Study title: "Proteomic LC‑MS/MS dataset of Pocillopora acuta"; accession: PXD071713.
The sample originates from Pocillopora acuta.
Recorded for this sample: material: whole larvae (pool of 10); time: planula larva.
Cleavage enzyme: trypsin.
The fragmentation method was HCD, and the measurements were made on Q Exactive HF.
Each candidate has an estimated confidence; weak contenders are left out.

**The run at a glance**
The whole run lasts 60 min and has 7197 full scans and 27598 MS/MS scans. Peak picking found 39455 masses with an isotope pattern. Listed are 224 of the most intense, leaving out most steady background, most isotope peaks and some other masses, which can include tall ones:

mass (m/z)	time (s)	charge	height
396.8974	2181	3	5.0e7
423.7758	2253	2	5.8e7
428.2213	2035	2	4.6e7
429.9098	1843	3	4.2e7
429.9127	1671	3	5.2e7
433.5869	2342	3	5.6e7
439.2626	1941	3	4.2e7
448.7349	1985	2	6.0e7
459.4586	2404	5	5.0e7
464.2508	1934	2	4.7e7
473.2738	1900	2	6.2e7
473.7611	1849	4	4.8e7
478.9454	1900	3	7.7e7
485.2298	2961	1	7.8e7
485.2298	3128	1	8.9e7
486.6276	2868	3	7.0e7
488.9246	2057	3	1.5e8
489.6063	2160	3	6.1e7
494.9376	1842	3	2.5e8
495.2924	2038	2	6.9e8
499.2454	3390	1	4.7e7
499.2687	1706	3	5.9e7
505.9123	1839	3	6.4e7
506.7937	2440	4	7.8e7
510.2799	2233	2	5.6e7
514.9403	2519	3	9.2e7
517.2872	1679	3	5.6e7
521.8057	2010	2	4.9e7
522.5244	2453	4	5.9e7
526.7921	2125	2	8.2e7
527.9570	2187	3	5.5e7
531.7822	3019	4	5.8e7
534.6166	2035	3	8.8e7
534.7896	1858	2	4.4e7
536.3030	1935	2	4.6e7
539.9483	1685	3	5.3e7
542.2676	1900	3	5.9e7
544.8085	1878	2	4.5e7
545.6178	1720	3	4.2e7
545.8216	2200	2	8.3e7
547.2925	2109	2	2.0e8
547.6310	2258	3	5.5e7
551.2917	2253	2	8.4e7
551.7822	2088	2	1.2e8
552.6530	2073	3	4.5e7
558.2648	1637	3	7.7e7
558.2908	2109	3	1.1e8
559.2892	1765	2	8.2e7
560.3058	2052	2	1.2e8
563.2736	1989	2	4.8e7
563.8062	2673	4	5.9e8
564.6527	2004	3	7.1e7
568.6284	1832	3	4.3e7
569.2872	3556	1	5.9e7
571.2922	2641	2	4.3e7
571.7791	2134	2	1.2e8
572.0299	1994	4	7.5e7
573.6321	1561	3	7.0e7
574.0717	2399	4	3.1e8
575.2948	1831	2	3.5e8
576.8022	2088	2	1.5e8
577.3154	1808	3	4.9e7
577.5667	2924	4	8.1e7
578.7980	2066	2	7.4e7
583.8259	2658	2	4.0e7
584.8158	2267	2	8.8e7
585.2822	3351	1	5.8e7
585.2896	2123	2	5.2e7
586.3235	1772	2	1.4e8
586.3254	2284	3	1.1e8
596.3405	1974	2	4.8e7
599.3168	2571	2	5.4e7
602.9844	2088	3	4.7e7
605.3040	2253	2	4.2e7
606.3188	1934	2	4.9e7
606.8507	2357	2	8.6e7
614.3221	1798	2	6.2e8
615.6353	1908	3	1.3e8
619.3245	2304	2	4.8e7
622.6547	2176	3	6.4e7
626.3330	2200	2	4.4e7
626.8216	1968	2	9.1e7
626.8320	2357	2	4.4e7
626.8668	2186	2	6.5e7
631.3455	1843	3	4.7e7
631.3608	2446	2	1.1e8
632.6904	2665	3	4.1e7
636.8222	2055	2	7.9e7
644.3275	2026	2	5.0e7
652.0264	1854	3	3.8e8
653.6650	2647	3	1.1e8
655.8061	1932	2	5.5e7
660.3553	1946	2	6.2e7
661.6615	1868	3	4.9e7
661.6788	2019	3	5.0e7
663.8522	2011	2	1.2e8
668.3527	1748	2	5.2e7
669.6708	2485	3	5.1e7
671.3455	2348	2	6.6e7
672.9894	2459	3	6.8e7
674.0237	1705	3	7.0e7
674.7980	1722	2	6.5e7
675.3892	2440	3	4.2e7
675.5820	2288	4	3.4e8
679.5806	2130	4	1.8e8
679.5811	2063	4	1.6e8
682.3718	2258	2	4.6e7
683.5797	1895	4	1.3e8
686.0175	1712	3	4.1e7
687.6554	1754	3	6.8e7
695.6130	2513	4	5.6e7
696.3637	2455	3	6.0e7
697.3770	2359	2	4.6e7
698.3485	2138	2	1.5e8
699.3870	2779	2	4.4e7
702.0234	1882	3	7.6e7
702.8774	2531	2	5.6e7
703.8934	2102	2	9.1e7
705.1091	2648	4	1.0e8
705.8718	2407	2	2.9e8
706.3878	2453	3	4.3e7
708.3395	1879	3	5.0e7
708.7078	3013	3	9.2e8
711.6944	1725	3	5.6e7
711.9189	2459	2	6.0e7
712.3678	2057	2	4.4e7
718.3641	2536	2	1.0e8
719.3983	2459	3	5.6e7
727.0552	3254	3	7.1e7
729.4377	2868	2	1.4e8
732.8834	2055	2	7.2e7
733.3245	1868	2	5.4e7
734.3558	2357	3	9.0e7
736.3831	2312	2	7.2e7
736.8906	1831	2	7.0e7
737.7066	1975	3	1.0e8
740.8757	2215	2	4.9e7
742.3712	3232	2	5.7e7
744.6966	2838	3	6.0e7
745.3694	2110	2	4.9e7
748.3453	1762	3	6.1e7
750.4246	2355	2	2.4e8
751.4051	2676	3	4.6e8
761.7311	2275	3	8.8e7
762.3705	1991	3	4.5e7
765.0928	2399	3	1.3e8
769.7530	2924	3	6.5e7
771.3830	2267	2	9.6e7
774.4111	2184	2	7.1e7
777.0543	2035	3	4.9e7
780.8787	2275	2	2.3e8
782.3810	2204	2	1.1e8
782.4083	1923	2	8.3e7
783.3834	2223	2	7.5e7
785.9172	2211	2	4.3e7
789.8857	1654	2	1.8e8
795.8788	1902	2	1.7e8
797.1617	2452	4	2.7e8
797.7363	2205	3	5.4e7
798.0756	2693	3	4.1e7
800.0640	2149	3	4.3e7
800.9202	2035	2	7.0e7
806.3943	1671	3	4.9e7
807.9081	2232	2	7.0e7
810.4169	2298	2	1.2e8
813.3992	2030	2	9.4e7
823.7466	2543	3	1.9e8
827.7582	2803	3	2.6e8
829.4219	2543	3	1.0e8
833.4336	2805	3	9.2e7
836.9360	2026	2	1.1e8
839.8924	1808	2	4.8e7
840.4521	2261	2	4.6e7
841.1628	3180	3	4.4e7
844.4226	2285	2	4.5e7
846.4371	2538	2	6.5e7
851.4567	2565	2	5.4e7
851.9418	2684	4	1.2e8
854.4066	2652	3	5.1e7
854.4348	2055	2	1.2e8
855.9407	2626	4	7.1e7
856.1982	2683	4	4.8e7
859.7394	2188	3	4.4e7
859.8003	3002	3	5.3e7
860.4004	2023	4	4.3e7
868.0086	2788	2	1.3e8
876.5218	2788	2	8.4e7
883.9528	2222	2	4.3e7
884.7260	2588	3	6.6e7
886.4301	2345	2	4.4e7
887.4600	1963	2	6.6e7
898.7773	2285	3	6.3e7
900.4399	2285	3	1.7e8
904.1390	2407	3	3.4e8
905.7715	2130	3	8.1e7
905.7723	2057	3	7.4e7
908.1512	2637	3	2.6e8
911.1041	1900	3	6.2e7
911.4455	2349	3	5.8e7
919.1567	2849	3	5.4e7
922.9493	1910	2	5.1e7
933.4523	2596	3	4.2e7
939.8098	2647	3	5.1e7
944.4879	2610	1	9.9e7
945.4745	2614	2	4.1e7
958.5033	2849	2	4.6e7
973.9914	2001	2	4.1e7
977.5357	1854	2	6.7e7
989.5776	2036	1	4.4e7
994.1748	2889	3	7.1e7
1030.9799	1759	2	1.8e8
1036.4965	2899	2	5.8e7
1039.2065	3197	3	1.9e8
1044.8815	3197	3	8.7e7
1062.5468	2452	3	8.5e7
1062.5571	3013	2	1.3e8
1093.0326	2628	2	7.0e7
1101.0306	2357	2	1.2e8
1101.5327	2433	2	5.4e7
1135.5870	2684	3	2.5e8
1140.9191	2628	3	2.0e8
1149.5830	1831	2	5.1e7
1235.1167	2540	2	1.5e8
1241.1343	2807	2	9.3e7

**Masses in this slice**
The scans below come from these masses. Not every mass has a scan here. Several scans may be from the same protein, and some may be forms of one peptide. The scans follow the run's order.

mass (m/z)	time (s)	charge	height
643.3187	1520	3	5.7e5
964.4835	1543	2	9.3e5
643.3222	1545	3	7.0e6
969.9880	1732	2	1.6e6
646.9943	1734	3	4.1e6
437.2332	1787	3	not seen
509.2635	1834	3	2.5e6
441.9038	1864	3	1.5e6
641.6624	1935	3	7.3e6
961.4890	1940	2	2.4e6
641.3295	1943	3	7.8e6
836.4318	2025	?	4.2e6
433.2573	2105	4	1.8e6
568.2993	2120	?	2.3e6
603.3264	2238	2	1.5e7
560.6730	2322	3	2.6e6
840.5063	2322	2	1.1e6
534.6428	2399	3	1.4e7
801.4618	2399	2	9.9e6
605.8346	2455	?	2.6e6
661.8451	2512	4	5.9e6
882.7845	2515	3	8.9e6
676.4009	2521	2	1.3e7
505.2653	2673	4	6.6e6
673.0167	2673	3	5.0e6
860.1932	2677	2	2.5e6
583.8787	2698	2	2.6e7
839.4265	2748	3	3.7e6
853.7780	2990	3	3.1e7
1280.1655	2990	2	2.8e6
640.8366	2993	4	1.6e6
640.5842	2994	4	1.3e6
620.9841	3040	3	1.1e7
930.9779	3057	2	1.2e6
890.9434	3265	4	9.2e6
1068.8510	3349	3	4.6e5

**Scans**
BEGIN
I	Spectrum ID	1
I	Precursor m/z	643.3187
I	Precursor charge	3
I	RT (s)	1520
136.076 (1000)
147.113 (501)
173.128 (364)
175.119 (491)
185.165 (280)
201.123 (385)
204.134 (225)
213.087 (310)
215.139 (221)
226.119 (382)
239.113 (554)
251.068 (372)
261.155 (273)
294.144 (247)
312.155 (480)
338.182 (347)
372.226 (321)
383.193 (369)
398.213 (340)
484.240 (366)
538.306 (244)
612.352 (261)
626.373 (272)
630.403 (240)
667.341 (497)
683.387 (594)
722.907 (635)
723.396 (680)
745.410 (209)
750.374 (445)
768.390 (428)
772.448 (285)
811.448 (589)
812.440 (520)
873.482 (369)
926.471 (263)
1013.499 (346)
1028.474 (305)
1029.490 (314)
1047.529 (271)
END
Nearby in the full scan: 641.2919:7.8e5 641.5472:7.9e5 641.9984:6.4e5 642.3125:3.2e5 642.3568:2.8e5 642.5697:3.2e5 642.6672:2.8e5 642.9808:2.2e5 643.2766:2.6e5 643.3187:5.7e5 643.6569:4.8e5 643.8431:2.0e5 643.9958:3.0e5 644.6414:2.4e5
Proposed peptides:
1) THVSLETFSNEATLHNK [99%]
From: VWFA domain-containing protein (pdam_00007340, A0A3M6V1K1, Pocillopora damicornis)
Ion assignments: y1 = 147.113, y2 = 261.155, y3 = 398.213, y5 = 612.352, y6 = 683.387, y8 = 926.471, y9 = 1013.499, b2 = 239.113, b3 = 338.182, b5 = 538.306, b6 = 667.341, b7 = 768.390, b7-H2O = 750.374

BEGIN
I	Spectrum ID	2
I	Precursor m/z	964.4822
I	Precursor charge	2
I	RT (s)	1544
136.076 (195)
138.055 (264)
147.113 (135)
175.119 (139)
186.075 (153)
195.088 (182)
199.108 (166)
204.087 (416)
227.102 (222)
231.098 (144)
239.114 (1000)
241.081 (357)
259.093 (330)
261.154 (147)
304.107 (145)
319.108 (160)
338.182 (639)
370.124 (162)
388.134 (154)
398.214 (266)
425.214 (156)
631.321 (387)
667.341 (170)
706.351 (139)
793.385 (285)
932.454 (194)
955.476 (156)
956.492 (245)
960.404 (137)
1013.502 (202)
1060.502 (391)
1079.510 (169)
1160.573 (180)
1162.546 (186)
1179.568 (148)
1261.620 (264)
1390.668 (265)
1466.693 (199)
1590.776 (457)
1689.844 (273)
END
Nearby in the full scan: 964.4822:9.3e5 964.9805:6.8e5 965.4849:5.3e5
The same neutral mass as scan 1, in a different charge state and at about the same time. The peaks in common include scan 1's b2, b3, b6, y1, y2, y3 and y9.
Proposed peptides:
1) THVSLETFSNEATLHNK [99%]
From: VWFA domain-containing protein (pdam_00007340, A0A3M6V1K1, Pocillopora damicornis)
Ion assignments: y1 = 147.113, y2 = 261.154, y3 = 398.214, y9 = 1013.502, y10 = 1160.573, y11 = 1261.620, y12 = 1390.668, y14 = 1590.776, y15 = 1689.844, b2 = 239.114, b3 = 338.182, b4 = 425.214, b6 = 667.341, parent-H2O^2 = 955.476, int(ET) = 231.098

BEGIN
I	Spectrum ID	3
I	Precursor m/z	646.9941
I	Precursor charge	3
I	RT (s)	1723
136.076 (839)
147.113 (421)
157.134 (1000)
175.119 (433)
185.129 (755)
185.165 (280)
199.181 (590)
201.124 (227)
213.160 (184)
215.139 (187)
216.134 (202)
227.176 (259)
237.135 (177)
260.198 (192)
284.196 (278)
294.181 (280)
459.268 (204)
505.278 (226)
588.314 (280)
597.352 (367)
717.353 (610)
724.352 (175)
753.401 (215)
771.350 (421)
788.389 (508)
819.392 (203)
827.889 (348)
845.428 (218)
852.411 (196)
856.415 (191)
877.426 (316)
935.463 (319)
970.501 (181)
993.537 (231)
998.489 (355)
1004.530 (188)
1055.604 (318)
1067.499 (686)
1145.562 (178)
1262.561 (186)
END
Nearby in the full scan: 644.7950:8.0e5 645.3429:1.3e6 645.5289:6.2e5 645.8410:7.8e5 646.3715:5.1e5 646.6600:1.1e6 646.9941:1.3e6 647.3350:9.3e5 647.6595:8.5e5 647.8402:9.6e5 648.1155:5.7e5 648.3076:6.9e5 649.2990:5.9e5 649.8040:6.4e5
Proposed peptides:
1) ALVLSKDEM[+15.9949]FAEENGLR isolated at M+1 [99%]
From: VWFA domain-containing protein (pdam_00007340, A0A3M6V1K1, Pocillopora damicornis)
Ion assignments: y1 = 175.119, y4 = 459.268, y5 = 588.314, y6 = 717.353, y7 = 788.389, y8 = 935.463, y13^2 = 771.350, y14^2 = 827.889, y15^2 = 877.426, b2 = 185.129, b3 = 284.196, y11-CH4SO = 1262.561, y15-CH4SO^2 = 845.428, a2 = 157.134, int(LV-CO) = 185.165, int(LS) = 201.124, int(LV) = 213.160, int(SK) = 216.134

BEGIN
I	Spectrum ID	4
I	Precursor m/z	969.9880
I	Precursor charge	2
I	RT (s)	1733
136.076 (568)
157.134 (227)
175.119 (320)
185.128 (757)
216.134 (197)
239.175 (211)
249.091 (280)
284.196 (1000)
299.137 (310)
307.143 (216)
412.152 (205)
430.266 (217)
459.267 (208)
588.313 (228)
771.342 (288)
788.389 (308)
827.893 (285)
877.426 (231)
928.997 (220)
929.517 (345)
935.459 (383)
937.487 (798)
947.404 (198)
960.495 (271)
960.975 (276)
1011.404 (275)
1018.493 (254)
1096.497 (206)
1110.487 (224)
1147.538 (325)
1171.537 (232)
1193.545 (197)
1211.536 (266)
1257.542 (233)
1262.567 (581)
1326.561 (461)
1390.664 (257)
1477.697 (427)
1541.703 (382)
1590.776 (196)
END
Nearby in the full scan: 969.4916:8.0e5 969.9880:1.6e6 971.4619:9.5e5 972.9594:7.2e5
Proposed peptides:
1) ALVLSKDEM[+15.9949]FAEENGLR isolated at M+1 [99%]
From: VWFA domain-containing protein (pdam_00007340, A0A3M6V1K1, Pocillopora damicornis)
Ion assignments: y1 = 175.119, y4 = 459.267, y5 = 588.313, y7 = 788.389, y8 = 935.459, y10 = 1211.536, y11 = 1326.561, y13 = 1541.703, y13^2 = 771.342, y14^2 = 827.893, y15^2 = 877.426, b2 = 185.128, b3 = 284.196, y9-CH4SO = 1018.493, y10-CH4SO = 1147.538, y11-CH4SO = 1262.567, y12-CH4SO = 1390.664, y13-CH4SO = 1477.697, y14-CH4SO = 1590.776, a2 = 157.134, parent-CH4SO^2 = 937.487, parent-NH3^2 = 960.975, int(SK) = 216.134

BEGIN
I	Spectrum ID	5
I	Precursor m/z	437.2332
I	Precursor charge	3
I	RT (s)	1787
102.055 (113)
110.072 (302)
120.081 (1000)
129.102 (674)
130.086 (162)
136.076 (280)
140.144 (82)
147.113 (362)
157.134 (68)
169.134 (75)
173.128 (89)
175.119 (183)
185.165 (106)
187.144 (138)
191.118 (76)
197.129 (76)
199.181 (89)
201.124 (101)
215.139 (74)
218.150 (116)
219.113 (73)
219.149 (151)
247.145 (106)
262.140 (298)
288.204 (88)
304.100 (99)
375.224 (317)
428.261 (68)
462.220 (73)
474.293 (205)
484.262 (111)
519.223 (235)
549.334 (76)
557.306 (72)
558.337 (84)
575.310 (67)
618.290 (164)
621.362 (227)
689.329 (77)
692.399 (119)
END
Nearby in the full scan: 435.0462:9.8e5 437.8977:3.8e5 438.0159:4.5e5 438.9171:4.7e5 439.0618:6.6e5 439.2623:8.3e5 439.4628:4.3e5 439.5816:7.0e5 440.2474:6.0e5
Proposed peptides:
1) SKGMDVAFVIDK [99%]
From: a variant or close relative of VWFA domain-containing protein (pdam_00007340, A0A3M6V1K1, Pocillopora damicornis)
Ion assignments: y1 = 147.113, y2 = 262.140, y3 = 375.224, y4 = 474.293, y5 = 621.362, y6 = 692.399, b5 = 519.223, b6 = 618.290, b7 = 689.329, y1-H2O = 129.102, y1-NH3 = 130.086, int(AF-CO) = 191.118, int(AF) = 219.113, int(FV-CO) = 219.149, int(FV) = 247.145, F immonium = 120.081

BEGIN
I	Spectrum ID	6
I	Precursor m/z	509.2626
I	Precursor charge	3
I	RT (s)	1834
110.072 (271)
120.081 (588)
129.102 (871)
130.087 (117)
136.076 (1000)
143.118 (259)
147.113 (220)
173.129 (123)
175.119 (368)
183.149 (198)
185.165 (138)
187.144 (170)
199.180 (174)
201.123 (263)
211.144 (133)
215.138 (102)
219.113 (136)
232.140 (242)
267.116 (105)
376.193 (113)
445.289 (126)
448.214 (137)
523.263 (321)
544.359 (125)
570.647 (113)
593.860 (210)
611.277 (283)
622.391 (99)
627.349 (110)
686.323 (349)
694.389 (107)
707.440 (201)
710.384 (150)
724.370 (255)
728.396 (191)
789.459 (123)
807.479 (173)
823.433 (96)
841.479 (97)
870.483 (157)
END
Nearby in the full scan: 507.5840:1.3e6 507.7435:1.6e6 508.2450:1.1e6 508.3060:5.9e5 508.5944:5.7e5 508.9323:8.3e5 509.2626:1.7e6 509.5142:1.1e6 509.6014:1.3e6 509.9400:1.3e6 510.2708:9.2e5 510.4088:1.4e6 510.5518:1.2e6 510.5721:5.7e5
Proposed peptides:
1) SDAQTVVVLYTDGR isolated at M+2 [90%]
From: VWFA domain-containing protein (pdam_00007340, A0A3M6V1K1, Pocillopora damicornis)
Ion assignments: y1 = 175.119, y2 = 232.140, y4 = 448.214, y5 = 611.277, y6 = 724.370, y7 = 823.433, Y immonium = 136.076

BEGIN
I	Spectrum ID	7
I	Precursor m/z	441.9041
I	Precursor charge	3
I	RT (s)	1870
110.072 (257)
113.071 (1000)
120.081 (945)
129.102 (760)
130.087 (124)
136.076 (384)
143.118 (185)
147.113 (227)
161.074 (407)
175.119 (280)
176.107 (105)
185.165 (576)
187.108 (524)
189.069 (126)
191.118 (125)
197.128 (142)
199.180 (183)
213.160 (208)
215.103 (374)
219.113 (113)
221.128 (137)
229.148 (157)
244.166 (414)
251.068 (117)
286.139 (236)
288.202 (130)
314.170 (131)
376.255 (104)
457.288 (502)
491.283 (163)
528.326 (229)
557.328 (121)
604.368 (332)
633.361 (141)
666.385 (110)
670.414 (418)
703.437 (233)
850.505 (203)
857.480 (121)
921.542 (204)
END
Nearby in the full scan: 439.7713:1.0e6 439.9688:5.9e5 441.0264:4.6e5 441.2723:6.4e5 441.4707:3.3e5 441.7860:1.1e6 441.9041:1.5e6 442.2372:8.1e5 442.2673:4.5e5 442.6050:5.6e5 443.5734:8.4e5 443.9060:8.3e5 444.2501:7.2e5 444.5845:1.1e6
Proposed peptides:
1) GMDVAFVIDKTK [99%]
From: a variant or close relative of VWFA domain-containing protein (pdam_00007340, A0A3M6V1K1, Pocillopora damicornis)
Ion assignments: y1 = 147.113, y3 = 376.255, y4 = 491.283, y5 = 604.368, y6 = 703.437, y7 = 850.505, y8 = 921.542, b2 = 189.069, y1-H2O = 129.102, y1-NH3 = 130.087, a2 = 161.074, int(DVA) = 286.139, F immonium = 120.081

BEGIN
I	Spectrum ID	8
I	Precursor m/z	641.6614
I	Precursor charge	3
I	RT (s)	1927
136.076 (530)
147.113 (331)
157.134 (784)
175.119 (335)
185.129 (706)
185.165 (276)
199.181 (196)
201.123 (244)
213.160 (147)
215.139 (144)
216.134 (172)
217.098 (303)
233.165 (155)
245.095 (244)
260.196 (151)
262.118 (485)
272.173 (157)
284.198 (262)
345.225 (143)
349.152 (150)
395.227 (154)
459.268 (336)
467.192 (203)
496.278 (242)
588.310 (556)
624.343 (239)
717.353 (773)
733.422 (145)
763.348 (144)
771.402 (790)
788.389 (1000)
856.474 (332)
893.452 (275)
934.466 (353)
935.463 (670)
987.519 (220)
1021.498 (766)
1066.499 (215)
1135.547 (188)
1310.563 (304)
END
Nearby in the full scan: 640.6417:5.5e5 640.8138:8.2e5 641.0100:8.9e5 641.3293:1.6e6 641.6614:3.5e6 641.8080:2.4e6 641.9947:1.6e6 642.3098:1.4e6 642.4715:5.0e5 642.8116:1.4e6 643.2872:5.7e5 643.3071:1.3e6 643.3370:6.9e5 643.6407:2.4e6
Proposed peptides:
1) ALVLSKDEMFAEENGLR isolated at M+1 [99%]
From: VWFA domain-containing protein (pdam_00007340, A0A3M6V1K1, Pocillopora damicornis)
Ion assignments: y1 = 175.119, y3 = 345.225, y4 = 459.268, y5 = 588.310, y6 = 717.353, y7 = 788.389, y8 = 935.463, y9 = 1066.499, y11 = 1310.563, y13^2 = 763.348, b2 = 185.129, b3 = 284.198, b8 = 856.474, b9 = 987.519, a2 = 157.134, int(LV-CO) = 185.165, int(LS) = 201.123, int(LV) = 213.160, int(SK) = 216.134

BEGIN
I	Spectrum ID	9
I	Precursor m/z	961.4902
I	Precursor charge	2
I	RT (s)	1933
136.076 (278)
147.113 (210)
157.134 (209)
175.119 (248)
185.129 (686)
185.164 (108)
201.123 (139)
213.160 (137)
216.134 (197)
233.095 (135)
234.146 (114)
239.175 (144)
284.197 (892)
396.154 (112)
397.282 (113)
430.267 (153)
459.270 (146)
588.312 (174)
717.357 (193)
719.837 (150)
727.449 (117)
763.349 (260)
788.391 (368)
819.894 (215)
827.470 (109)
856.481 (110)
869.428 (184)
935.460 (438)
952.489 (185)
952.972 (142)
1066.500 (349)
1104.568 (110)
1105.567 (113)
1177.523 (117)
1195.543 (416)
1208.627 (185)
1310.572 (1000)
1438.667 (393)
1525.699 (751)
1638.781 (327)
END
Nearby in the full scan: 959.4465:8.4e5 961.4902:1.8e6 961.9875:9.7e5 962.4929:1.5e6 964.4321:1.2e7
Proposed peptides:
1) ALVLSKDEMFAEENGLR [99%]
From: VWFA domain-containing protein (pdam_00007340, A0A3M6V1K1, Pocillopora damicornis)
Ion assignments: y1 = 175.119, y4 = 459.270, y5 = 588.312, y6 = 717.357, y7 = 788.391, y8 = 935.460, y9 = 1066.500, y10 = 1195.543, y11 = 1310.572, y12 = 1438.667, y12^2 = 719.837, y13 = 1525.699, y13^2 = 763.349, y14 = 1638.781, y14^2 = 819.894, y15^2 = 869.428, b2 = 185.129, b3 = 284.197, b4 = 397.282, b8 = 856.481, y10-H2O = 1177.523, a2 = 157.134, parent-H2O^2 = 952.489, parent-NH3^2 = 952.972, int(LV-CO) = 185.164, int(LS) = 201.123, int(LV) = 213.160, int(SK) = 216.134

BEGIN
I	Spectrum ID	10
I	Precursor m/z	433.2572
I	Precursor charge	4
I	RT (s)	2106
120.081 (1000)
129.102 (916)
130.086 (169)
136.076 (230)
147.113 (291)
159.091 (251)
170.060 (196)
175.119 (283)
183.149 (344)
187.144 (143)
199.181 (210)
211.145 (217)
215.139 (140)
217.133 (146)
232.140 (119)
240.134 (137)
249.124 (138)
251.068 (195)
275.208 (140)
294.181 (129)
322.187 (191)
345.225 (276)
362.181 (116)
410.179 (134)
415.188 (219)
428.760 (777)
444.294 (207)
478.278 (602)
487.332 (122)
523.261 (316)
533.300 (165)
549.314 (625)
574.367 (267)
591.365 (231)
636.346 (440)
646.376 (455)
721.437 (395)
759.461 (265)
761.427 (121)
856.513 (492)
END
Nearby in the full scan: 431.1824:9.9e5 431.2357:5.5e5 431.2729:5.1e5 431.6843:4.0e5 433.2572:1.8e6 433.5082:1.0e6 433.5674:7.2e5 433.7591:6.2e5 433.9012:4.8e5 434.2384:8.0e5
Proposed peptides:
1) SKPFSTIIPLLEEKK [99%]
From: VWFA domain-containing protein (pdam_00007340, A0A3M6V1K1, Pocillopora damicornis)
Ion assignments: y1 = 147.113, y2 = 275.208, y5 = 646.376, y6 = 759.461, y7 = 856.513, y7^2 = 428.760, y1-H2O = 129.102, y1-NH3 = 130.086, F immonium = 120.081

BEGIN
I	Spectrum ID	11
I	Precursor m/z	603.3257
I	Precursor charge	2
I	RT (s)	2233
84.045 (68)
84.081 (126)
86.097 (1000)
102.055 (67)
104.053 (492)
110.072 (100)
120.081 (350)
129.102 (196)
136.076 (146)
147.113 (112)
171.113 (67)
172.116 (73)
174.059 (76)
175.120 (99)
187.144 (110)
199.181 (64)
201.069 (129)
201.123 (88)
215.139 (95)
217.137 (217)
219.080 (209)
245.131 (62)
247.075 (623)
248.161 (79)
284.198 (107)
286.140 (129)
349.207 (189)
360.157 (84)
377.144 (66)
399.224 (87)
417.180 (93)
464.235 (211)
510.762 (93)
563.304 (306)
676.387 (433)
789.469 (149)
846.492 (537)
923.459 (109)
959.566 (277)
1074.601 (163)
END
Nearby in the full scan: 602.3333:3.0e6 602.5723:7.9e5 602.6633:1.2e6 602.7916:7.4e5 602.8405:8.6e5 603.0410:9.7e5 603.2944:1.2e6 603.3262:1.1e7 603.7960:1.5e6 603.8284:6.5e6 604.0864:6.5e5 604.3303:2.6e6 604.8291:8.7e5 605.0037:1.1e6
Proposed peptides:
1) MDLGLIVDTTK [99%]
From: VWFA domain-containing protein (pdam_00007340, A0A3M6V1K1, Pocillopora damicornis)
Ion assignments: y1 = 147.113, y2 = 248.161, y3 = 349.207, y4 = 464.235, y5 = 563.304, y6 = 676.387, y7 = 789.469, y8 = 846.492, y10 = 1074.601, b2 = 247.075, b3 = 360.157, b4 = 417.180, y1-H2O = 129.102, a2 = 219.080, int(LG) = 171.113, int(LGL) = 284.198, int(DLG) = 286.140, int(DLGL) = 399.224, K-NH3 immonium = 84.081, L/I immonium = 86.097, M immonium = 104.053

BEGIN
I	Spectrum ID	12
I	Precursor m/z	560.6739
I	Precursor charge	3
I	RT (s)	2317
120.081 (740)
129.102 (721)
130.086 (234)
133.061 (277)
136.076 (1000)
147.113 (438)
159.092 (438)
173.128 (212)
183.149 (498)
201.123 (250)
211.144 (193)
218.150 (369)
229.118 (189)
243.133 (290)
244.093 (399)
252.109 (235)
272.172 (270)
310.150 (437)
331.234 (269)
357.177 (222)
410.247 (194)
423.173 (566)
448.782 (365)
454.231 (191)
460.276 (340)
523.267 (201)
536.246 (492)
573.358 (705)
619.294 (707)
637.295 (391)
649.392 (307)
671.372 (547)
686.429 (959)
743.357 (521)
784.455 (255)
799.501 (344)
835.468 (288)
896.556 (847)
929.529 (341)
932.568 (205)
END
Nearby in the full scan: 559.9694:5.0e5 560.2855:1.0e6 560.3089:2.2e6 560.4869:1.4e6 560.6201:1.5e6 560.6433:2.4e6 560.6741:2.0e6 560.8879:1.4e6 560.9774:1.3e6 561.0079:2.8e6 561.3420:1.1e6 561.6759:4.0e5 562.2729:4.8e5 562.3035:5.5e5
Proposed peptides:
1) SIKEVNIPILQNALK [99%]
From: VWFA domain-containing protein (pdam_00007340, A0A3M6V1K1, Pocillopora damicornis)
Ion assignments: y1 = 147.113, y3 = 331.234, y7 = 799.501, y8 = 896.556, y8^2 = 448.782, b2 = 201.123, b6 = 671.372, b7 = 784.455, y1-H2O = 129.102, y1-NH3 = 130.086, a2 = 173.128
Looks chimeric with: HNGNLTLDQIIEIAK, charge 3, m/z 560.31; its peaks: y2 = 218.150, b2 = 252.109, b4 = 423.173, y4 = 460.276, y5 = 573.358, y8 = 929.529

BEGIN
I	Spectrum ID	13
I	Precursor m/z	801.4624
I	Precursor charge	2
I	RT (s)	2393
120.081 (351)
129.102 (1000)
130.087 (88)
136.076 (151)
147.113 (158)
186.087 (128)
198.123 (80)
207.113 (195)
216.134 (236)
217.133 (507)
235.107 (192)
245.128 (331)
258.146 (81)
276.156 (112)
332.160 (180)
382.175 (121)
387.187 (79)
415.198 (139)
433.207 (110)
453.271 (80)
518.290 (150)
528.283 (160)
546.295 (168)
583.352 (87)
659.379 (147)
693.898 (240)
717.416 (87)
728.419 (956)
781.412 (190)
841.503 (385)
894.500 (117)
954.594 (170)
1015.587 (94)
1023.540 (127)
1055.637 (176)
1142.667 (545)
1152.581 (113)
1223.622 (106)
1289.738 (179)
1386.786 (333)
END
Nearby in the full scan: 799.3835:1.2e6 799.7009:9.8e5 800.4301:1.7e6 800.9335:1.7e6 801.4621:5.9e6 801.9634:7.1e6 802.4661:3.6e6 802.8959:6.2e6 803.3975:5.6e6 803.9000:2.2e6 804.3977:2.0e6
Proposed peptides:
1) SKPFSTIIPLLEEK [99%]
From: VWFA domain-containing protein (pdam_00007340, A0A3M6V1K1, Pocillopora damicornis)
Ion assignments: y1 = 147.113, y2 = 276.156, y6 = 728.419, y7 = 841.503, y8 = 954.594, y9 = 1055.637, y10 = 1142.667, y11 = 1289.738, y12 = 1386.786, y12^2 = 693.898, b2 = 216.134, y1-H2O = 129.102, y1-NH3 = 130.087, y2-H2O = 258.146, y3-H2O = 387.187, b2-H2O = 198.123, int(FS-CO) = 207.113, int(PF-CO) = 217.133, int(FS) = 235.107, int(PF) = 245.128, int(PFS) = 332.160, int(PFST) = 433.207, int(PLLE) = 453.271, int(PFSTI) = 546.295, int(PFSTII) = 659.379, F immonium = 120.081

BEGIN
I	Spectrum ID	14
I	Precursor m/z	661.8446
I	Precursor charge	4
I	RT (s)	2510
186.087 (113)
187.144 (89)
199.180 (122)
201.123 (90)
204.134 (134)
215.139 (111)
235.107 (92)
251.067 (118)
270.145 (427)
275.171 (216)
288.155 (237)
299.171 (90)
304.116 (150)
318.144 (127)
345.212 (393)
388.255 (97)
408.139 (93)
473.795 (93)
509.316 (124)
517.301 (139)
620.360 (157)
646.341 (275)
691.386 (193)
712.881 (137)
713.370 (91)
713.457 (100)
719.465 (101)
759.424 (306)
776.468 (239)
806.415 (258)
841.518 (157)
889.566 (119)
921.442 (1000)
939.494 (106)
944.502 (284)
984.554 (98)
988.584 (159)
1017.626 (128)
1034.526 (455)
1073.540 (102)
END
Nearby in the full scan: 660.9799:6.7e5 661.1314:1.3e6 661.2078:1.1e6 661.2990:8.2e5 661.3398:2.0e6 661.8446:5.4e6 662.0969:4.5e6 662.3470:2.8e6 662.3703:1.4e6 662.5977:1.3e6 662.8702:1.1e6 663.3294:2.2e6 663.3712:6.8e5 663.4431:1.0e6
Proposed peptides:
1) KVHIAAVGIGAYEDFEGQLEEIAGK [99%]
From: VWFA domain-containing protein (pdam_00007340, A0A3M6V1K1, Pocillopora damicornis)
Ion assignments: y2 = 204.134, y3 = 275.171, y4 = 388.255, y5 = 517.301, y6 = 646.341, y7 = 759.424, y9 = 944.502, y10 = 1073.540, y23^3 = 806.415, b7 = 719.465, b8 = 776.468, b9 = 889.566, b10^2 = 473.795, b11 = 1017.626, b11^2 = 509.316, b14^2 = 712.881, int(GQL) = 299.171, int(YED) = 408.139

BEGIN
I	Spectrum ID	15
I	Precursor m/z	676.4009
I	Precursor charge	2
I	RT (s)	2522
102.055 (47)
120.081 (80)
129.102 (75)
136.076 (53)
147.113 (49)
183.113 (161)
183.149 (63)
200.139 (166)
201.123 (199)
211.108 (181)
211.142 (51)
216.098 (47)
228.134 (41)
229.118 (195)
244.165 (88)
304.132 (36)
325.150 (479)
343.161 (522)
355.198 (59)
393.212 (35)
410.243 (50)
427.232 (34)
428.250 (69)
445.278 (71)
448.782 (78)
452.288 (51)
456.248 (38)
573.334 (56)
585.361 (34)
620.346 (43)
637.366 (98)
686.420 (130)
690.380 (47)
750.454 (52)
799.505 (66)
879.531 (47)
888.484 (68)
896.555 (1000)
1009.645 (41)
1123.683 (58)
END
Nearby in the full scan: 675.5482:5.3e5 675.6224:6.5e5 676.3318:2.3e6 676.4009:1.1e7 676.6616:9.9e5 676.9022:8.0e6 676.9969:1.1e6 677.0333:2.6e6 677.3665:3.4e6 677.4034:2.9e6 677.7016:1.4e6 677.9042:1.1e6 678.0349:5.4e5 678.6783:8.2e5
Relative to scan 12, this peptide measures about 328.21 Da lighter. Shared peaks include scan 12's y1, y7, y8 and y8^2. Shifted by that mass: scan 12's b6 to 343.161 (b3 here), b7 to 456.248 (b4 here).
Proposed peptides:
1) EVNIPILQNALK [99%]
From: VWFA domain-containing protein (pdam_00007340, A0A3M6V1K1, Pocillopora damicornis)
Ion assignments: y1 = 147.113, y4 = 445.278, y5 = 573.334, y6 = 686.420, y7 = 799.505, y8 = 896.555, y8^2 = 448.782, y9 = 1009.645, y10 = 1123.683, b2 = 229.118, b3 = 343.161, b4 = 456.248, y1-H2O = 129.102, y4-NH3 = 428.250, y8-NH3 = 879.531, b2-H2O = 211.108, b3-H2O = 325.150, a1 = 102.055, a2 = 201.123, int(IP-CO) = 183.149, int(NI-CO) = 200.139, int(IP) = 211.142, int(NI) = 228.134, int(LQNA) = 427.232, int(PILQ) = 452.288, int(PILQNA) = 637.366

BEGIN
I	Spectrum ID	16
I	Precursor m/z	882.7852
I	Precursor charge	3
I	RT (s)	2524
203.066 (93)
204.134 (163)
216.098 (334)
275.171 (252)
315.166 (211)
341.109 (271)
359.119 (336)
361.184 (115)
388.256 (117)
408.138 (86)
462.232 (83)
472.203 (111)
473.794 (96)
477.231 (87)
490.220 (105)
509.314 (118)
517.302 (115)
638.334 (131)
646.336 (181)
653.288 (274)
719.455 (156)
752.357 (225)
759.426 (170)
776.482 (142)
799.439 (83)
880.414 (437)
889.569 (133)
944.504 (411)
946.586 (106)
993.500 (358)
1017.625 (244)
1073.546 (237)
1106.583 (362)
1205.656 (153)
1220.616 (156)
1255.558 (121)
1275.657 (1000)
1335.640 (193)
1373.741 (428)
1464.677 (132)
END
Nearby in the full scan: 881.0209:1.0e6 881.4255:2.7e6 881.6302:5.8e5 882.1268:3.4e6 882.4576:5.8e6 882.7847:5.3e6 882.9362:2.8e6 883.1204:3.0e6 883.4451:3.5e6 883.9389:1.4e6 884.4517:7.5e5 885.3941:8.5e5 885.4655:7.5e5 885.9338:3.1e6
Proposed peptides:
1) KVHIAAVGIGAYEDFEGQLEEIAGK isolated at M+2 [90%]
From: VWFA domain-containing protein (pdam_00007340, A0A3M6V1K1, Pocillopora damicornis)
Ion assignments: y2 = 204.134, y3 = 275.171, y4 = 388.256, y5 = 517.302, y6 = 646.336, y7 = 759.426, y9 = 944.504, y10 = 1073.546, y11 = 1220.616, y12 = 1335.640, y13 = 1464.677, b7 = 719.455, b8 = 776.482, b9 = 889.569, b10 = 946.586, b10^2 = 473.794, b11 = 1017.625, b11^2 = 509.314, y6-NH3^2 = 315.166, int(YED) = 408.138

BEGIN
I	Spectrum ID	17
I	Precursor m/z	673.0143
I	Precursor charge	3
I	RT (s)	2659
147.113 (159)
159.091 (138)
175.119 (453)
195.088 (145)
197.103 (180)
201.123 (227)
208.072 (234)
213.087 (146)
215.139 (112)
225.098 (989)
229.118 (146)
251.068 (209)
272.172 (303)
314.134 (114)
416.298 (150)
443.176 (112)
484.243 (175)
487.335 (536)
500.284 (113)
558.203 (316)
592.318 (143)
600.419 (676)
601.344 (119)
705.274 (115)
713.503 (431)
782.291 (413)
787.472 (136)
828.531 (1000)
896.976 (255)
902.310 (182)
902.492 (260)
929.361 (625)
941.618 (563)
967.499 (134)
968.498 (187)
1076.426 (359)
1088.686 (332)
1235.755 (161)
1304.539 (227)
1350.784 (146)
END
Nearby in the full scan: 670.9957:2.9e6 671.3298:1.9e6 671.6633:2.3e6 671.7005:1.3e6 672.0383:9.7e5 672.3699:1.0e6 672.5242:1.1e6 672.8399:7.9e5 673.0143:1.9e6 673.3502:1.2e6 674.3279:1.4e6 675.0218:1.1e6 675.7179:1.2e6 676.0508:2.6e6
Proposed peptides:
1) SHPDTEDFFLDIIALKR [90%]
From: VWFA domain-containing protein (pdam_00007340, A0A3M6V1K1, Pocillopora damicornis)
Ion assignments: y1 = 175.119, y3 = 416.298, y4 = 487.335, y5 = 600.419, y6 = 713.503, y7 = 828.531, y8 = 941.618, y9 = 1088.686, y10 = 1235.755, y11 = 1350.784, y15^2 = 896.976, b2 = 225.098, b7 = 782.291, b8 = 929.361, b9 = 1076.426, b11 = 1304.539, a2 = 197.103, int(LD-CO) = 201.123, int(PD) = 213.087, int(LD) = 229.118, int(PDT) = 314.134, int(PDTE) = 443.176, int(PDTED) = 558.203, int(PDTEDF) = 705.274

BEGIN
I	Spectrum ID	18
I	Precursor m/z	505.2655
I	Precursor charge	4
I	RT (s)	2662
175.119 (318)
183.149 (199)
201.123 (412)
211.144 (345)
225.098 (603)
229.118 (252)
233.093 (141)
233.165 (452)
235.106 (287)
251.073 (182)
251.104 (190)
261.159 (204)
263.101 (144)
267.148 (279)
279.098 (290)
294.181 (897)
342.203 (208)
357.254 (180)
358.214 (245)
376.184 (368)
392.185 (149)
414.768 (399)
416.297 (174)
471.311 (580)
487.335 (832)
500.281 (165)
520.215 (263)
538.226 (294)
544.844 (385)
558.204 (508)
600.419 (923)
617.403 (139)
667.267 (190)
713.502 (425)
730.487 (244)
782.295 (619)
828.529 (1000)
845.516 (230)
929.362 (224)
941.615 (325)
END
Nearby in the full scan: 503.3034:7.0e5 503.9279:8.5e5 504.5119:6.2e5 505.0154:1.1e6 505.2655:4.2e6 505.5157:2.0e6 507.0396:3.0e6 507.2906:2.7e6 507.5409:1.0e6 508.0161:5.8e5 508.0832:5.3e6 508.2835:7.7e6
Proposed peptides:
1) SHPDTEDFFLDIIALKR isolated at M+1 [99%]
From: VWFA domain-containing protein (pdam_00007340, A0A3M6V1K1, Pocillopora damicornis)
Ion assignments: y1 = 175.119, y3 = 416.297, y4 = 487.335, y5 = 600.419, y6 = 713.502, y6^2 = 357.254, y7 = 828.529, y7^2 = 414.768, y8 = 941.615, y8^2 = 471.311, y9^2 = 544.844, b2 = 225.098, b5 = 538.226, b6 = 667.267, b7 = 782.295, b8 = 929.362, b5-H2O = 520.215, int(LD-CO) = 201.123, int(LD) = 229.118, int(FL-CO) = 233.165, int(DF-CO) = 235.106, int(FL) = 261.159, int(DF) = 263.101, int(LDI) = 342.203, int(FLD) = 376.184, int(PDTED) = 558.204

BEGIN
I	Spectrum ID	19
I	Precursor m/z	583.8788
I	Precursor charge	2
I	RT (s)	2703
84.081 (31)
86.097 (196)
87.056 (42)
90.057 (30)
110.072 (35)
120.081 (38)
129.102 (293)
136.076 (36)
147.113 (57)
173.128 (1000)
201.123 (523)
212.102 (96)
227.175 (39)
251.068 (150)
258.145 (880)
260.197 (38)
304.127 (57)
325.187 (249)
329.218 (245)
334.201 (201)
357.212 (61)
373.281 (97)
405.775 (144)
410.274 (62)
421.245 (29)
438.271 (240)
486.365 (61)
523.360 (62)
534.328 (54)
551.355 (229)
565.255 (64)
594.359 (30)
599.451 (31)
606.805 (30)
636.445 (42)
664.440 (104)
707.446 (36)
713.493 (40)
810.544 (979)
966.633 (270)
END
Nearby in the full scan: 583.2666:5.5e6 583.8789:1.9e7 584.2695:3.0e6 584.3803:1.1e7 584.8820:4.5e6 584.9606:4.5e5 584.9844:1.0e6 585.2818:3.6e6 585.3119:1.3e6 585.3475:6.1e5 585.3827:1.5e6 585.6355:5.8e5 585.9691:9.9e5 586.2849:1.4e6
Proposed peptides:
1) SLGVPNLLLLK [99%]
From: VWFA domain-containing protein (pdam_00007340, A0A3M6V1K1, Pocillopora damicornis)
Ion assignments: y1 = 147.113, y2 = 260.197, y3 = 373.281, y4 = 486.365, y5 = 599.451, y6 = 713.493, y7 = 810.544, y7^2 = 405.775, y9 = 966.633, b2 = 201.123, b3 = 258.145, b4 = 357.212, y1-H2O = 129.102, a2 = 173.128, a4 = 329.218, int(PN) = 212.102, int(LL) = 227.175, int(PNL) = 325.187, int(PNLL) = 438.271, int(PNLLL) = 551.355, int(PNLLLL) = 664.440, K-NH3 immonium = 84.081, L/I immonium = 86.097, N immonium = 87.056

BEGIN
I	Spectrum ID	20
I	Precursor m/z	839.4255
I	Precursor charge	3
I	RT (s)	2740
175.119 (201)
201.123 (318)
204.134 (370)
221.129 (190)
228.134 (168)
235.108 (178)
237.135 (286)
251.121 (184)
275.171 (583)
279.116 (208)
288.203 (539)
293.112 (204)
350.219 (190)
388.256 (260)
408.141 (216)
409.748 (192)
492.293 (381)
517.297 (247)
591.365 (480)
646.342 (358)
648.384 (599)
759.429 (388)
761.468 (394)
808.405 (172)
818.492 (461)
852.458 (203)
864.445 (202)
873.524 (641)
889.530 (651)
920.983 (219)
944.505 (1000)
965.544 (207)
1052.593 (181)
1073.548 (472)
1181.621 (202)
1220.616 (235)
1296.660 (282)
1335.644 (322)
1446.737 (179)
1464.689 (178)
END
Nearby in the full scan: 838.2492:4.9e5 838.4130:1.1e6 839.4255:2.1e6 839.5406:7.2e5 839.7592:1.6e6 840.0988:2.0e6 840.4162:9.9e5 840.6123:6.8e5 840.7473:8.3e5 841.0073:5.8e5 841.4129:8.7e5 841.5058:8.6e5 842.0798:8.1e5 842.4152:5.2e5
Relative to scan 14, the neutral mass is about 128.09 Da lighter. The peaks in common include scan 14's y2, y3, y4, y5, y6, y7, y9 and y10. Shifted by that mass, divided by the ion's charge: scan 14's b7 to 591.365 (b6 here), b8 to 648.384 (b7 here), b9 to 761.468 (b8 here), b10^2 to 409.748 (b9^2 here), b11 to 889.530 (b10 here).
Proposed peptides:
1) VHIAAVGIGAYEDFEGQLEEIAGK [99%]
From: VWFA domain-containing protein (pdam_00007340, A0A3M6V1K1, Pocillopora damicornis)
Ion assignments: y2 = 204.134, y3 = 275.171, y4 = 388.256, y5 = 517.297, y6 = 646.342, y7 = 759.429, y9 = 944.505, y10 = 1073.548, y11 = 1220.616, y12 = 1335.644, y13 = 1464.689, b2 = 237.135, b3 = 350.219, b5 = 492.293, b6 = 591.365, b7 = 648.384, b8 = 761.468, b9 = 818.492, b9^2 = 409.748, b10 = 889.530, b11 = 1052.593, b13 = 1296.660, int(AVG) = 228.134, int(AY) = 235.108, int(YE) = 293.112, int(YED) = 408.141

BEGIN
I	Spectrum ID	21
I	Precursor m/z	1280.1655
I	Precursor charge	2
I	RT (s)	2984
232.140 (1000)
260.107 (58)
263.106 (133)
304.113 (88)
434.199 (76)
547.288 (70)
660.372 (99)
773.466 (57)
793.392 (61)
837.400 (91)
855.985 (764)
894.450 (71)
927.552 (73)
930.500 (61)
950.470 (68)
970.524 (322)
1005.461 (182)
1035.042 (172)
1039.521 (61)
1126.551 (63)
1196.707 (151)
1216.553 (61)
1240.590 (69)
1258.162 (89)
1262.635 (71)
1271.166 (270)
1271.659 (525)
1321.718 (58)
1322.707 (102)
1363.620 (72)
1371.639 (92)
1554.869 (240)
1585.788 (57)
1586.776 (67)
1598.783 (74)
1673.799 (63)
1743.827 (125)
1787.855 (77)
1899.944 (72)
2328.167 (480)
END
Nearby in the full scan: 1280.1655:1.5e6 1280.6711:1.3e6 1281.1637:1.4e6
Proposed peptides:
1) LFTEEGGDRPNFPNVLILLSDGR [99%]
From: VWFA domain-containing protein (pdam_00007340, A0A3M6V1K1, Pocillopora damicornis)
Ion assignments: y2 = 232.140, y4 = 434.199, y5 = 547.288, y6 = 660.372, y7 = 773.466, y11 = 1196.707, y14 = 1554.869, y15^2 = 855.985, y18^2 = 970.524, y19^2 = 1035.042, b9 = 1005.461, b11 = 1216.553, b12 = 1363.620, b15 = 1673.799, b15^2 = 837.400, b17 = 1899.944, b17^2 = 950.470, b21 = 2328.167, parent-H2O^2 = 1271.166, parent-NH3^2 = 1271.659

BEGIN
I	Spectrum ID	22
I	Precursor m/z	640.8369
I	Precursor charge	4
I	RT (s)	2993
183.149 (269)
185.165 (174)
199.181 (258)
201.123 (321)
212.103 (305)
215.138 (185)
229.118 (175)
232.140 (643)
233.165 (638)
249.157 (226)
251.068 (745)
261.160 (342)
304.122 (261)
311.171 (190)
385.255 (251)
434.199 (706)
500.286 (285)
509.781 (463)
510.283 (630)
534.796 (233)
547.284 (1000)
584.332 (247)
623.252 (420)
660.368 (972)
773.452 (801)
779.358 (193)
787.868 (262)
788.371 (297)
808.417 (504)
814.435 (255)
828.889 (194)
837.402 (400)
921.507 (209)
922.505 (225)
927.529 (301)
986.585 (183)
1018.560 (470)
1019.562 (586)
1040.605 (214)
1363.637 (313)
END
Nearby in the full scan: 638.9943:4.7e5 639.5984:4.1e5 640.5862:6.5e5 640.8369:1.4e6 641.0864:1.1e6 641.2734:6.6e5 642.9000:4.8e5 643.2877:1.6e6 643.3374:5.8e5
Proposed peptides:
1) LFTEEGGDRPNFPNVLILLSDGR isolated at M+1 [90%]
From: VWFA domain-containing protein (pdam_00007340, A0A3M6V1K1, Pocillopora damicornis)
Ion assignments: y2 = 232.140, y4 = 434.199, y5 = 547.284, y6 = 660.368, y7 = 773.452, b2 = 261.160, b12 = 1363.637, b14^2 = 787.868, b15^2 = 837.402, b14-NH3^2 = 779.358, b15-NH3^2 = 828.889, a2 = 233.165, int(LS) = 201.123, int(PN) = 212.103, int(PNV) = 311.171, b14^2 isotope = 788.371

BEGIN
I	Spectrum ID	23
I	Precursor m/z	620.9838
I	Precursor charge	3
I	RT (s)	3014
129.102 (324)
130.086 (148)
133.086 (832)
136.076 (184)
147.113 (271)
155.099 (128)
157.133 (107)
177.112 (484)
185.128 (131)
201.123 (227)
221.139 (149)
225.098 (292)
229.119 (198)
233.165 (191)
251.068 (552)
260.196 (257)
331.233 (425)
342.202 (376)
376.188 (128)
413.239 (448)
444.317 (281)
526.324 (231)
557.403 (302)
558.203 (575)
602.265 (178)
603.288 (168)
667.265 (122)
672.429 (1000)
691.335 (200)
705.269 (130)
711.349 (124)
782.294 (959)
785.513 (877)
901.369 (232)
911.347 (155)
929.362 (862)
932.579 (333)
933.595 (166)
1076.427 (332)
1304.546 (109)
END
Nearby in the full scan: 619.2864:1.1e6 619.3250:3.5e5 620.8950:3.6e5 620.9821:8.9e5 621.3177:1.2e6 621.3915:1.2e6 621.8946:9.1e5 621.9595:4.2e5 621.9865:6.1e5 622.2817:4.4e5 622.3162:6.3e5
Relative to scan 17, the neutral mass is about 156.09 Da lighter. Recurring here: that scan's b2, b7, b8, b9 and b11. Shifted by that mass: that scan's y5 to 444.317 (y4 here), y6 to 557.403 (y5 here), y7 to 672.429 (y6 here), y8 to 785.513 (y7 here), y9 to 932.579 (y8 here).
Proposed peptides:
1) SHPDTEDFFLDIIALK [99%]
From: VWFA domain-containing protein (pdam_00007340, A0A3M6V1K1, Pocillopora damicornis)
Ion assignments: y1 = 147.113, y2 = 260.196, y3 = 331.233, y4 = 444.317, y5 = 557.403, y6 = 672.429, y7 = 785.513, y8 = 932.579, b2 = 225.098, b6 = 667.265, b7 = 782.294, b8 = 929.362, b9 = 1076.427, b11 = 1304.546, y1-H2O = 129.102, y1-NH3 = 130.086, b8-H2O = 911.347, a8 = 901.369, int(IA-CO) = 157.133, int(IA) = 185.128, int(LD-CO) = 201.123, int(LD) = 229.119, int(LDI) = 342.202, int(FLD) = 376.188, int(DIIA) = 413.239, int(PDTED) = 558.203, int(PDTEDF) = 705.269

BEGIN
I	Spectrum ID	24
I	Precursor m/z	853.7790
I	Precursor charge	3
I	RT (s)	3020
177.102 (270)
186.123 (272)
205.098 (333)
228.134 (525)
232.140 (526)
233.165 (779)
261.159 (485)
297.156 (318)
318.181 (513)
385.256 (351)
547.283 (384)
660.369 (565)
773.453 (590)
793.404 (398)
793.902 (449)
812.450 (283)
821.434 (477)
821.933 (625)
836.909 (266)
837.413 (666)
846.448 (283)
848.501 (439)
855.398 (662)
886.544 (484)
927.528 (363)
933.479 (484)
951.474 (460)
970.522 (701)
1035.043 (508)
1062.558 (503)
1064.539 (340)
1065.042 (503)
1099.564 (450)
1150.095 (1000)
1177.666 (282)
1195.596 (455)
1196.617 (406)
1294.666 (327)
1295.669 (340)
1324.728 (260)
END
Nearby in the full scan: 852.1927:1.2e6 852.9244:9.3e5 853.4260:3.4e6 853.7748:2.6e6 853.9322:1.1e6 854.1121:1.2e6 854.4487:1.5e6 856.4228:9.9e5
The same neutral mass as scan 21, at another charge. Recurring here: that scan's y2, y5, y6, y7, y18^2 and y19^2.
Proposed peptides:
1) LFTEEGGDRPNFPNVLILLSDGR [90%]
From: VWFA domain-containing protein (pdam_00007340, A0A3M6V1K1, Pocillopora damicornis)
Ion assignments: y2 = 232.140, y5 = 547.283, y6 = 660.369, y7 = 773.453, y8 = 886.544, y18^2 = 970.522, y19^2 = 1035.043, y20^2 = 1099.564, y21^2 = 1150.095, b2 = 261.159, a2 = 233.165

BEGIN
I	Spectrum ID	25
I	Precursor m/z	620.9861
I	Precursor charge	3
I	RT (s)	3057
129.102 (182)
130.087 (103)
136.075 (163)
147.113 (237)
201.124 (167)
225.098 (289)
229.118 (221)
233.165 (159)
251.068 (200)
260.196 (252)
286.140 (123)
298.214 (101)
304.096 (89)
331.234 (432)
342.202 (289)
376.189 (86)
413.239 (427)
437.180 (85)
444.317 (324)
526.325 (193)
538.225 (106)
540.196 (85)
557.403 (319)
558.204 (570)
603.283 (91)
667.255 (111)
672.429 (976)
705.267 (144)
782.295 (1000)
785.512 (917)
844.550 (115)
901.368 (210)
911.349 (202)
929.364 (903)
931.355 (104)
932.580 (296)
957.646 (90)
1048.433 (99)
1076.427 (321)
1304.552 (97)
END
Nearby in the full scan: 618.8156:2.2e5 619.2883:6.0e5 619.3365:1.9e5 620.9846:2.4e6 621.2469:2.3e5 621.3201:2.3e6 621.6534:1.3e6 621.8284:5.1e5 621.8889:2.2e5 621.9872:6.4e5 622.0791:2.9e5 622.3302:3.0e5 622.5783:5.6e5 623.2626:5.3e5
The same precursor as scan 23. The peaks in common include that scan's y1, y2, y3, y4, y5, y6, y7 and y8.
Proposed peptides:
1) SHPDTEDFFLDIIALK [99%]
From: VWFA domain-containing protein (pdam_00007340, A0A3M6V1K1, Pocillopora damicornis)
Ion assignments: y1 = 147.113, y2 = 260.196, y3 = 331.234, y4 = 444.317, y5 = 557.403, y6 = 672.429, y7 = 785.512, y8 = 932.580, b2 = 225.098, b4 = 437.180, b5 = 538.225, b7 = 782.295, b8 = 929.364, b9 = 1076.427, b11 = 1304.552, y1-H2O = 129.102, y1-NH3 = 130.087, b8-H2O = 911.349, a8 = 901.368, a9 = 1048.433, int(LD-CO) = 201.124, int(LD) = 229.118, int(IIA) = 298.214, int(LDI) = 342.202, int(FLD) = 376.189, int(DIIA) = 413.239, int(PDTED) = 558.204, int(PDTEDF) = 705.267

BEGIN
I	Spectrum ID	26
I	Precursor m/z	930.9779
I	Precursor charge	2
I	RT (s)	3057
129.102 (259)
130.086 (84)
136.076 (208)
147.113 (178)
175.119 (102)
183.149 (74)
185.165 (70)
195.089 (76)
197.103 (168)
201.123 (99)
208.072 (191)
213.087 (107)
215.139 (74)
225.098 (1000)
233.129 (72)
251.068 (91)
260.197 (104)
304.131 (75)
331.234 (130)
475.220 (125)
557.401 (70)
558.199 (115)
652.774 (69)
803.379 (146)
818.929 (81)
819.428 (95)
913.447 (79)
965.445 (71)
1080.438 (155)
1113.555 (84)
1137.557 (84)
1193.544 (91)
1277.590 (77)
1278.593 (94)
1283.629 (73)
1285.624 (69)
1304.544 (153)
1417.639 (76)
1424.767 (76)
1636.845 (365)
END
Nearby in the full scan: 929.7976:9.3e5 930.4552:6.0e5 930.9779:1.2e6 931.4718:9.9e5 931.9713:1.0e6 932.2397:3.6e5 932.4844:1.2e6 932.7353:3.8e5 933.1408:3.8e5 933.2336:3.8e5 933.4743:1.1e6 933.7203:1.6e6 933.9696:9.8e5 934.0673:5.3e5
Same neutral mass as scan 25, in a different charge state and at about the same time. The peaks in common include that scan's b2, b11, y1, y2, y3 and y5.
Proposed peptides:
1) SHPDTEDFFLDIIALK [90%]
From: VWFA domain-containing protein (pdam_00007340, A0A3M6V1K1, Pocillopora damicornis)
Ion assignments: y1 = 147.113, y2 = 260.197, y3 = 331.234, y5 = 557.401, y12 = 1424.767, y14 = 1636.845, y14^2 = 818.929, b2 = 225.098, b11 = 1304.544, b11^2 = 652.774, b12 = 1417.639, y1-H2O = 129.102, y1-NH3 = 130.086, a2 = 197.103, int(PD) = 213.087, y14^2 isotope = 819.428

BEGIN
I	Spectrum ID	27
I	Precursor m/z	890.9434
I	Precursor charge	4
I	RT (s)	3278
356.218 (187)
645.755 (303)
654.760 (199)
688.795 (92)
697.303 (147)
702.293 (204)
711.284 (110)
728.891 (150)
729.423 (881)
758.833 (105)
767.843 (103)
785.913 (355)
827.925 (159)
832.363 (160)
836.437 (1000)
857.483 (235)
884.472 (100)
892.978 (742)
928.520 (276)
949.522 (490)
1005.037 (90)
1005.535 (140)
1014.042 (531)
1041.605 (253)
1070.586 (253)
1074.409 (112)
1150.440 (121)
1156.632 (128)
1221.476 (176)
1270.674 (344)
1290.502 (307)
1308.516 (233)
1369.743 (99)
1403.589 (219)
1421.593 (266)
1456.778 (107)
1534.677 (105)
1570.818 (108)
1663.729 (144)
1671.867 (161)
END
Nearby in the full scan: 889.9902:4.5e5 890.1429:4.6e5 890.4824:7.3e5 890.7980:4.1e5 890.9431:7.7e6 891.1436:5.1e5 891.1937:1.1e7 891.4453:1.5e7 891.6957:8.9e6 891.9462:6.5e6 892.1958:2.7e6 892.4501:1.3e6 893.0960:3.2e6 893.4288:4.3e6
Proposed peptides: unknown

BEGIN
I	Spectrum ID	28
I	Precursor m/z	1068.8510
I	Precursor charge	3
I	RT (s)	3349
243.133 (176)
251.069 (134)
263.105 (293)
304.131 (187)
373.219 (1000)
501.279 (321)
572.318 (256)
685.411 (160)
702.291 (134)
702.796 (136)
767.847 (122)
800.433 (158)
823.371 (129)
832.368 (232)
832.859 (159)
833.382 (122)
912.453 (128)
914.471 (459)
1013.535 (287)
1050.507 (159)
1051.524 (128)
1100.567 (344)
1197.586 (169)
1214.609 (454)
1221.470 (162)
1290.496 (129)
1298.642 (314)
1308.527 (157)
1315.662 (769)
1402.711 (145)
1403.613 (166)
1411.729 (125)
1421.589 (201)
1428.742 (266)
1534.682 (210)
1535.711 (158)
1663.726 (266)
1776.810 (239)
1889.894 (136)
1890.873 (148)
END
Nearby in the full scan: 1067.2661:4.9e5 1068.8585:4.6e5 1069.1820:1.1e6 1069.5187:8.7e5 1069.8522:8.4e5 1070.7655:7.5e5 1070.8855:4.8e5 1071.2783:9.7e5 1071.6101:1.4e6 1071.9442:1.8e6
Proposed peptides:
1) FSDEQYH[+15.9949]NEAALLELITNSVNDLAQPTR [55%]
From: VWFA domain-containing protein (pdam_00007340, A0A3M6V1K1, Pocillopora damicornis), if the peptide is right
Ion assignments: y3 = 373.219, y4 = 501.279, y5 = 572.318, y6 = 685.411, y7 = 800.433, y8 = 914.471, y9 = 1013.535, y10 = 1100.567, y11 = 1214.609, y12 = 1315.662, y13 = 1428.742, b11 = 1308.527, b12 = 1421.589, b13 = 1534.682, b13^2 = 767.847, b14 = 1663.726, b14^2 = 832.368, b15 = 1776.810, b16 = 1889.894, y11-NH3 = 1197.586, y12-NH3 = 1298.642, y13-NH3 = 1411.729, b11-H2O = 1290.496, b12-H2O^2 = 702.291, b12-NH3^2 = 702.796, b14-H2O^2 = 823.371, int(LE) = 243.133

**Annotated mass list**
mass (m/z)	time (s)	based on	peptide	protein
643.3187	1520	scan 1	THVSLETFSNEATLHNK	VWFA domain-containing protein (A0A3M6V1K1)
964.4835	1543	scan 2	THVSLETFSNEATLHNK	VWFA domain-containing protein (A0A3M6V1K1)
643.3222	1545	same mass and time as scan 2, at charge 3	THVSLETFSNEATLHNK	VWFA domain-containing protein (A0A3M6V1K1)
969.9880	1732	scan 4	ALVLSKDEM[+15.9949]FAEENGLR isolated at M+1	VWFA domain-containing protein (A0A3M6V1K1)
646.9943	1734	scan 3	ALVLSKDEM[+15.9949]FAEENGLR isolated at M+1	VWFA domain-containing protein (A0A3M6V1K1)
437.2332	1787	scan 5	SKGMDVAFVIDK	a variant or close relative of VWFA domain-containing protein (A0A3M6V1K1)
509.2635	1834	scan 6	SDAQTVVVLYTDGR isolated at M+2	VWFA domain-containing protein (A0A3M6V1K1)
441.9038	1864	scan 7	GMDVAFVIDKTK	a variant or close relative of VWFA domain-containing protein (A0A3M6V1K1)
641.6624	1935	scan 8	ALVLSKDEMFAEENGLR isolated at M+1	VWFA domain-containing protein (A0A3M6V1K1)
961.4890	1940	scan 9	ALVLSKDEMFAEENGLR	VWFA domain-containing protein (A0A3M6V1K1)
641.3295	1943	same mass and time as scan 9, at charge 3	ALVLSKDEMFAEENGLR	VWFA domain-containing protein (A0A3M6V1K1)
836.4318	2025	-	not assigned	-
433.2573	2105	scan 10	SKPFSTIIPLLEEKK	VWFA domain-containing protein (A0A3M6V1K1)
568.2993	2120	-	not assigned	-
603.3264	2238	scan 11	MDLGLIVDTTK	VWFA domain-containing protein (A0A3M6V1K1)
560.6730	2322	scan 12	SIKEVNIPILQNALK	VWFA domain-containing protein (A0A3M6V1K1)
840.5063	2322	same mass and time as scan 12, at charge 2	SIKEVNIPILQNALK	VWFA domain-containing protein (A0A3M6V1K1)
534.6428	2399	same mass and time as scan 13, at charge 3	SKPFSTIIPLLEEK	VWFA domain-containing protein (A0A3M6V1K1)
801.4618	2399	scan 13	SKPFSTIIPLLEEK	VWFA domain-containing protein (A0A3M6V1K1)
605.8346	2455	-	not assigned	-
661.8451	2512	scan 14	KVHIAAVGIGAYEDFEGQLEEIAGK	VWFA domain-containing protein (A0A3M6V1K1)
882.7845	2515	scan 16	KVHIAAVGIGAYEDFEGQLEEIAGK isolated at M+2	VWFA domain-containing protein (A0A3M6V1K1)
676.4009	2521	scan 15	EVNIPILQNALK	VWFA domain-containing protein (A0A3M6V1K1)
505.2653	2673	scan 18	SHPDTEDFFLDIIALKR isolated at M+1	VWFA domain-containing protein (A0A3M6V1K1)
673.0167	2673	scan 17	SHPDTEDFFLDIIALKR	VWFA domain-containing protein (A0A3M6V1K1)
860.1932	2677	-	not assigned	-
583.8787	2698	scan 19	SLGVPNLLLLK	VWFA domain-containing protein (A0A3M6V1K1)
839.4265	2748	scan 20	VHIAAVGIGAYEDFEGQLEEIAGK	VWFA domain-containing protein (A0A3M6V1K1)
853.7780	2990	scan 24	LFTEEGGDRPNFPNVLILLSDGR	VWFA domain-containing protein (A0A3M6V1K1)
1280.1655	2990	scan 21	LFTEEGGDRPNFPNVLILLSDGR	VWFA domain-containing protein (A0A3M6V1K1)
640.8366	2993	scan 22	LFTEEGGDRPNFPNVLILLSDGR isolated at M+1	VWFA domain-containing protein (A0A3M6V1K1)
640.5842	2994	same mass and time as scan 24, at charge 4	LFTEEGGDRPNFPNVLILLSDGR	VWFA domain-containing protein (A0A3M6V1K1)
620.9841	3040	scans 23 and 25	SHPDTEDFFLDIIALK	VWFA domain-containing protein (A0A3M6V1K1)
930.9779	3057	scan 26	SHPDTEDFFLDIIALK	VWFA domain-containing protein (A0A3M6V1K1)
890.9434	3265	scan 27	not assigned	-
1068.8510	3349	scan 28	FSDEQYH[+15.9949]NEAALLELITNSVNDLAQPTR (uncertain)	VWFA domain-containing protein (A0A3M6V1K1), if the peptide is right

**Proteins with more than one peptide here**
- Scans 1, 2, 3, 4, 5, 6, 7, 8, 9, 10, 11, 12, 13, 14, 15, 16, 17, 18, 19, 20, 21, 22, 23, 24, 25 and 26: 16 peptides of VWFA domain-containing protein (pdam_00007340, A0A3M6V1K1, Pocillopora damicornis) or of its close relatives. Scan 28 may belong here too.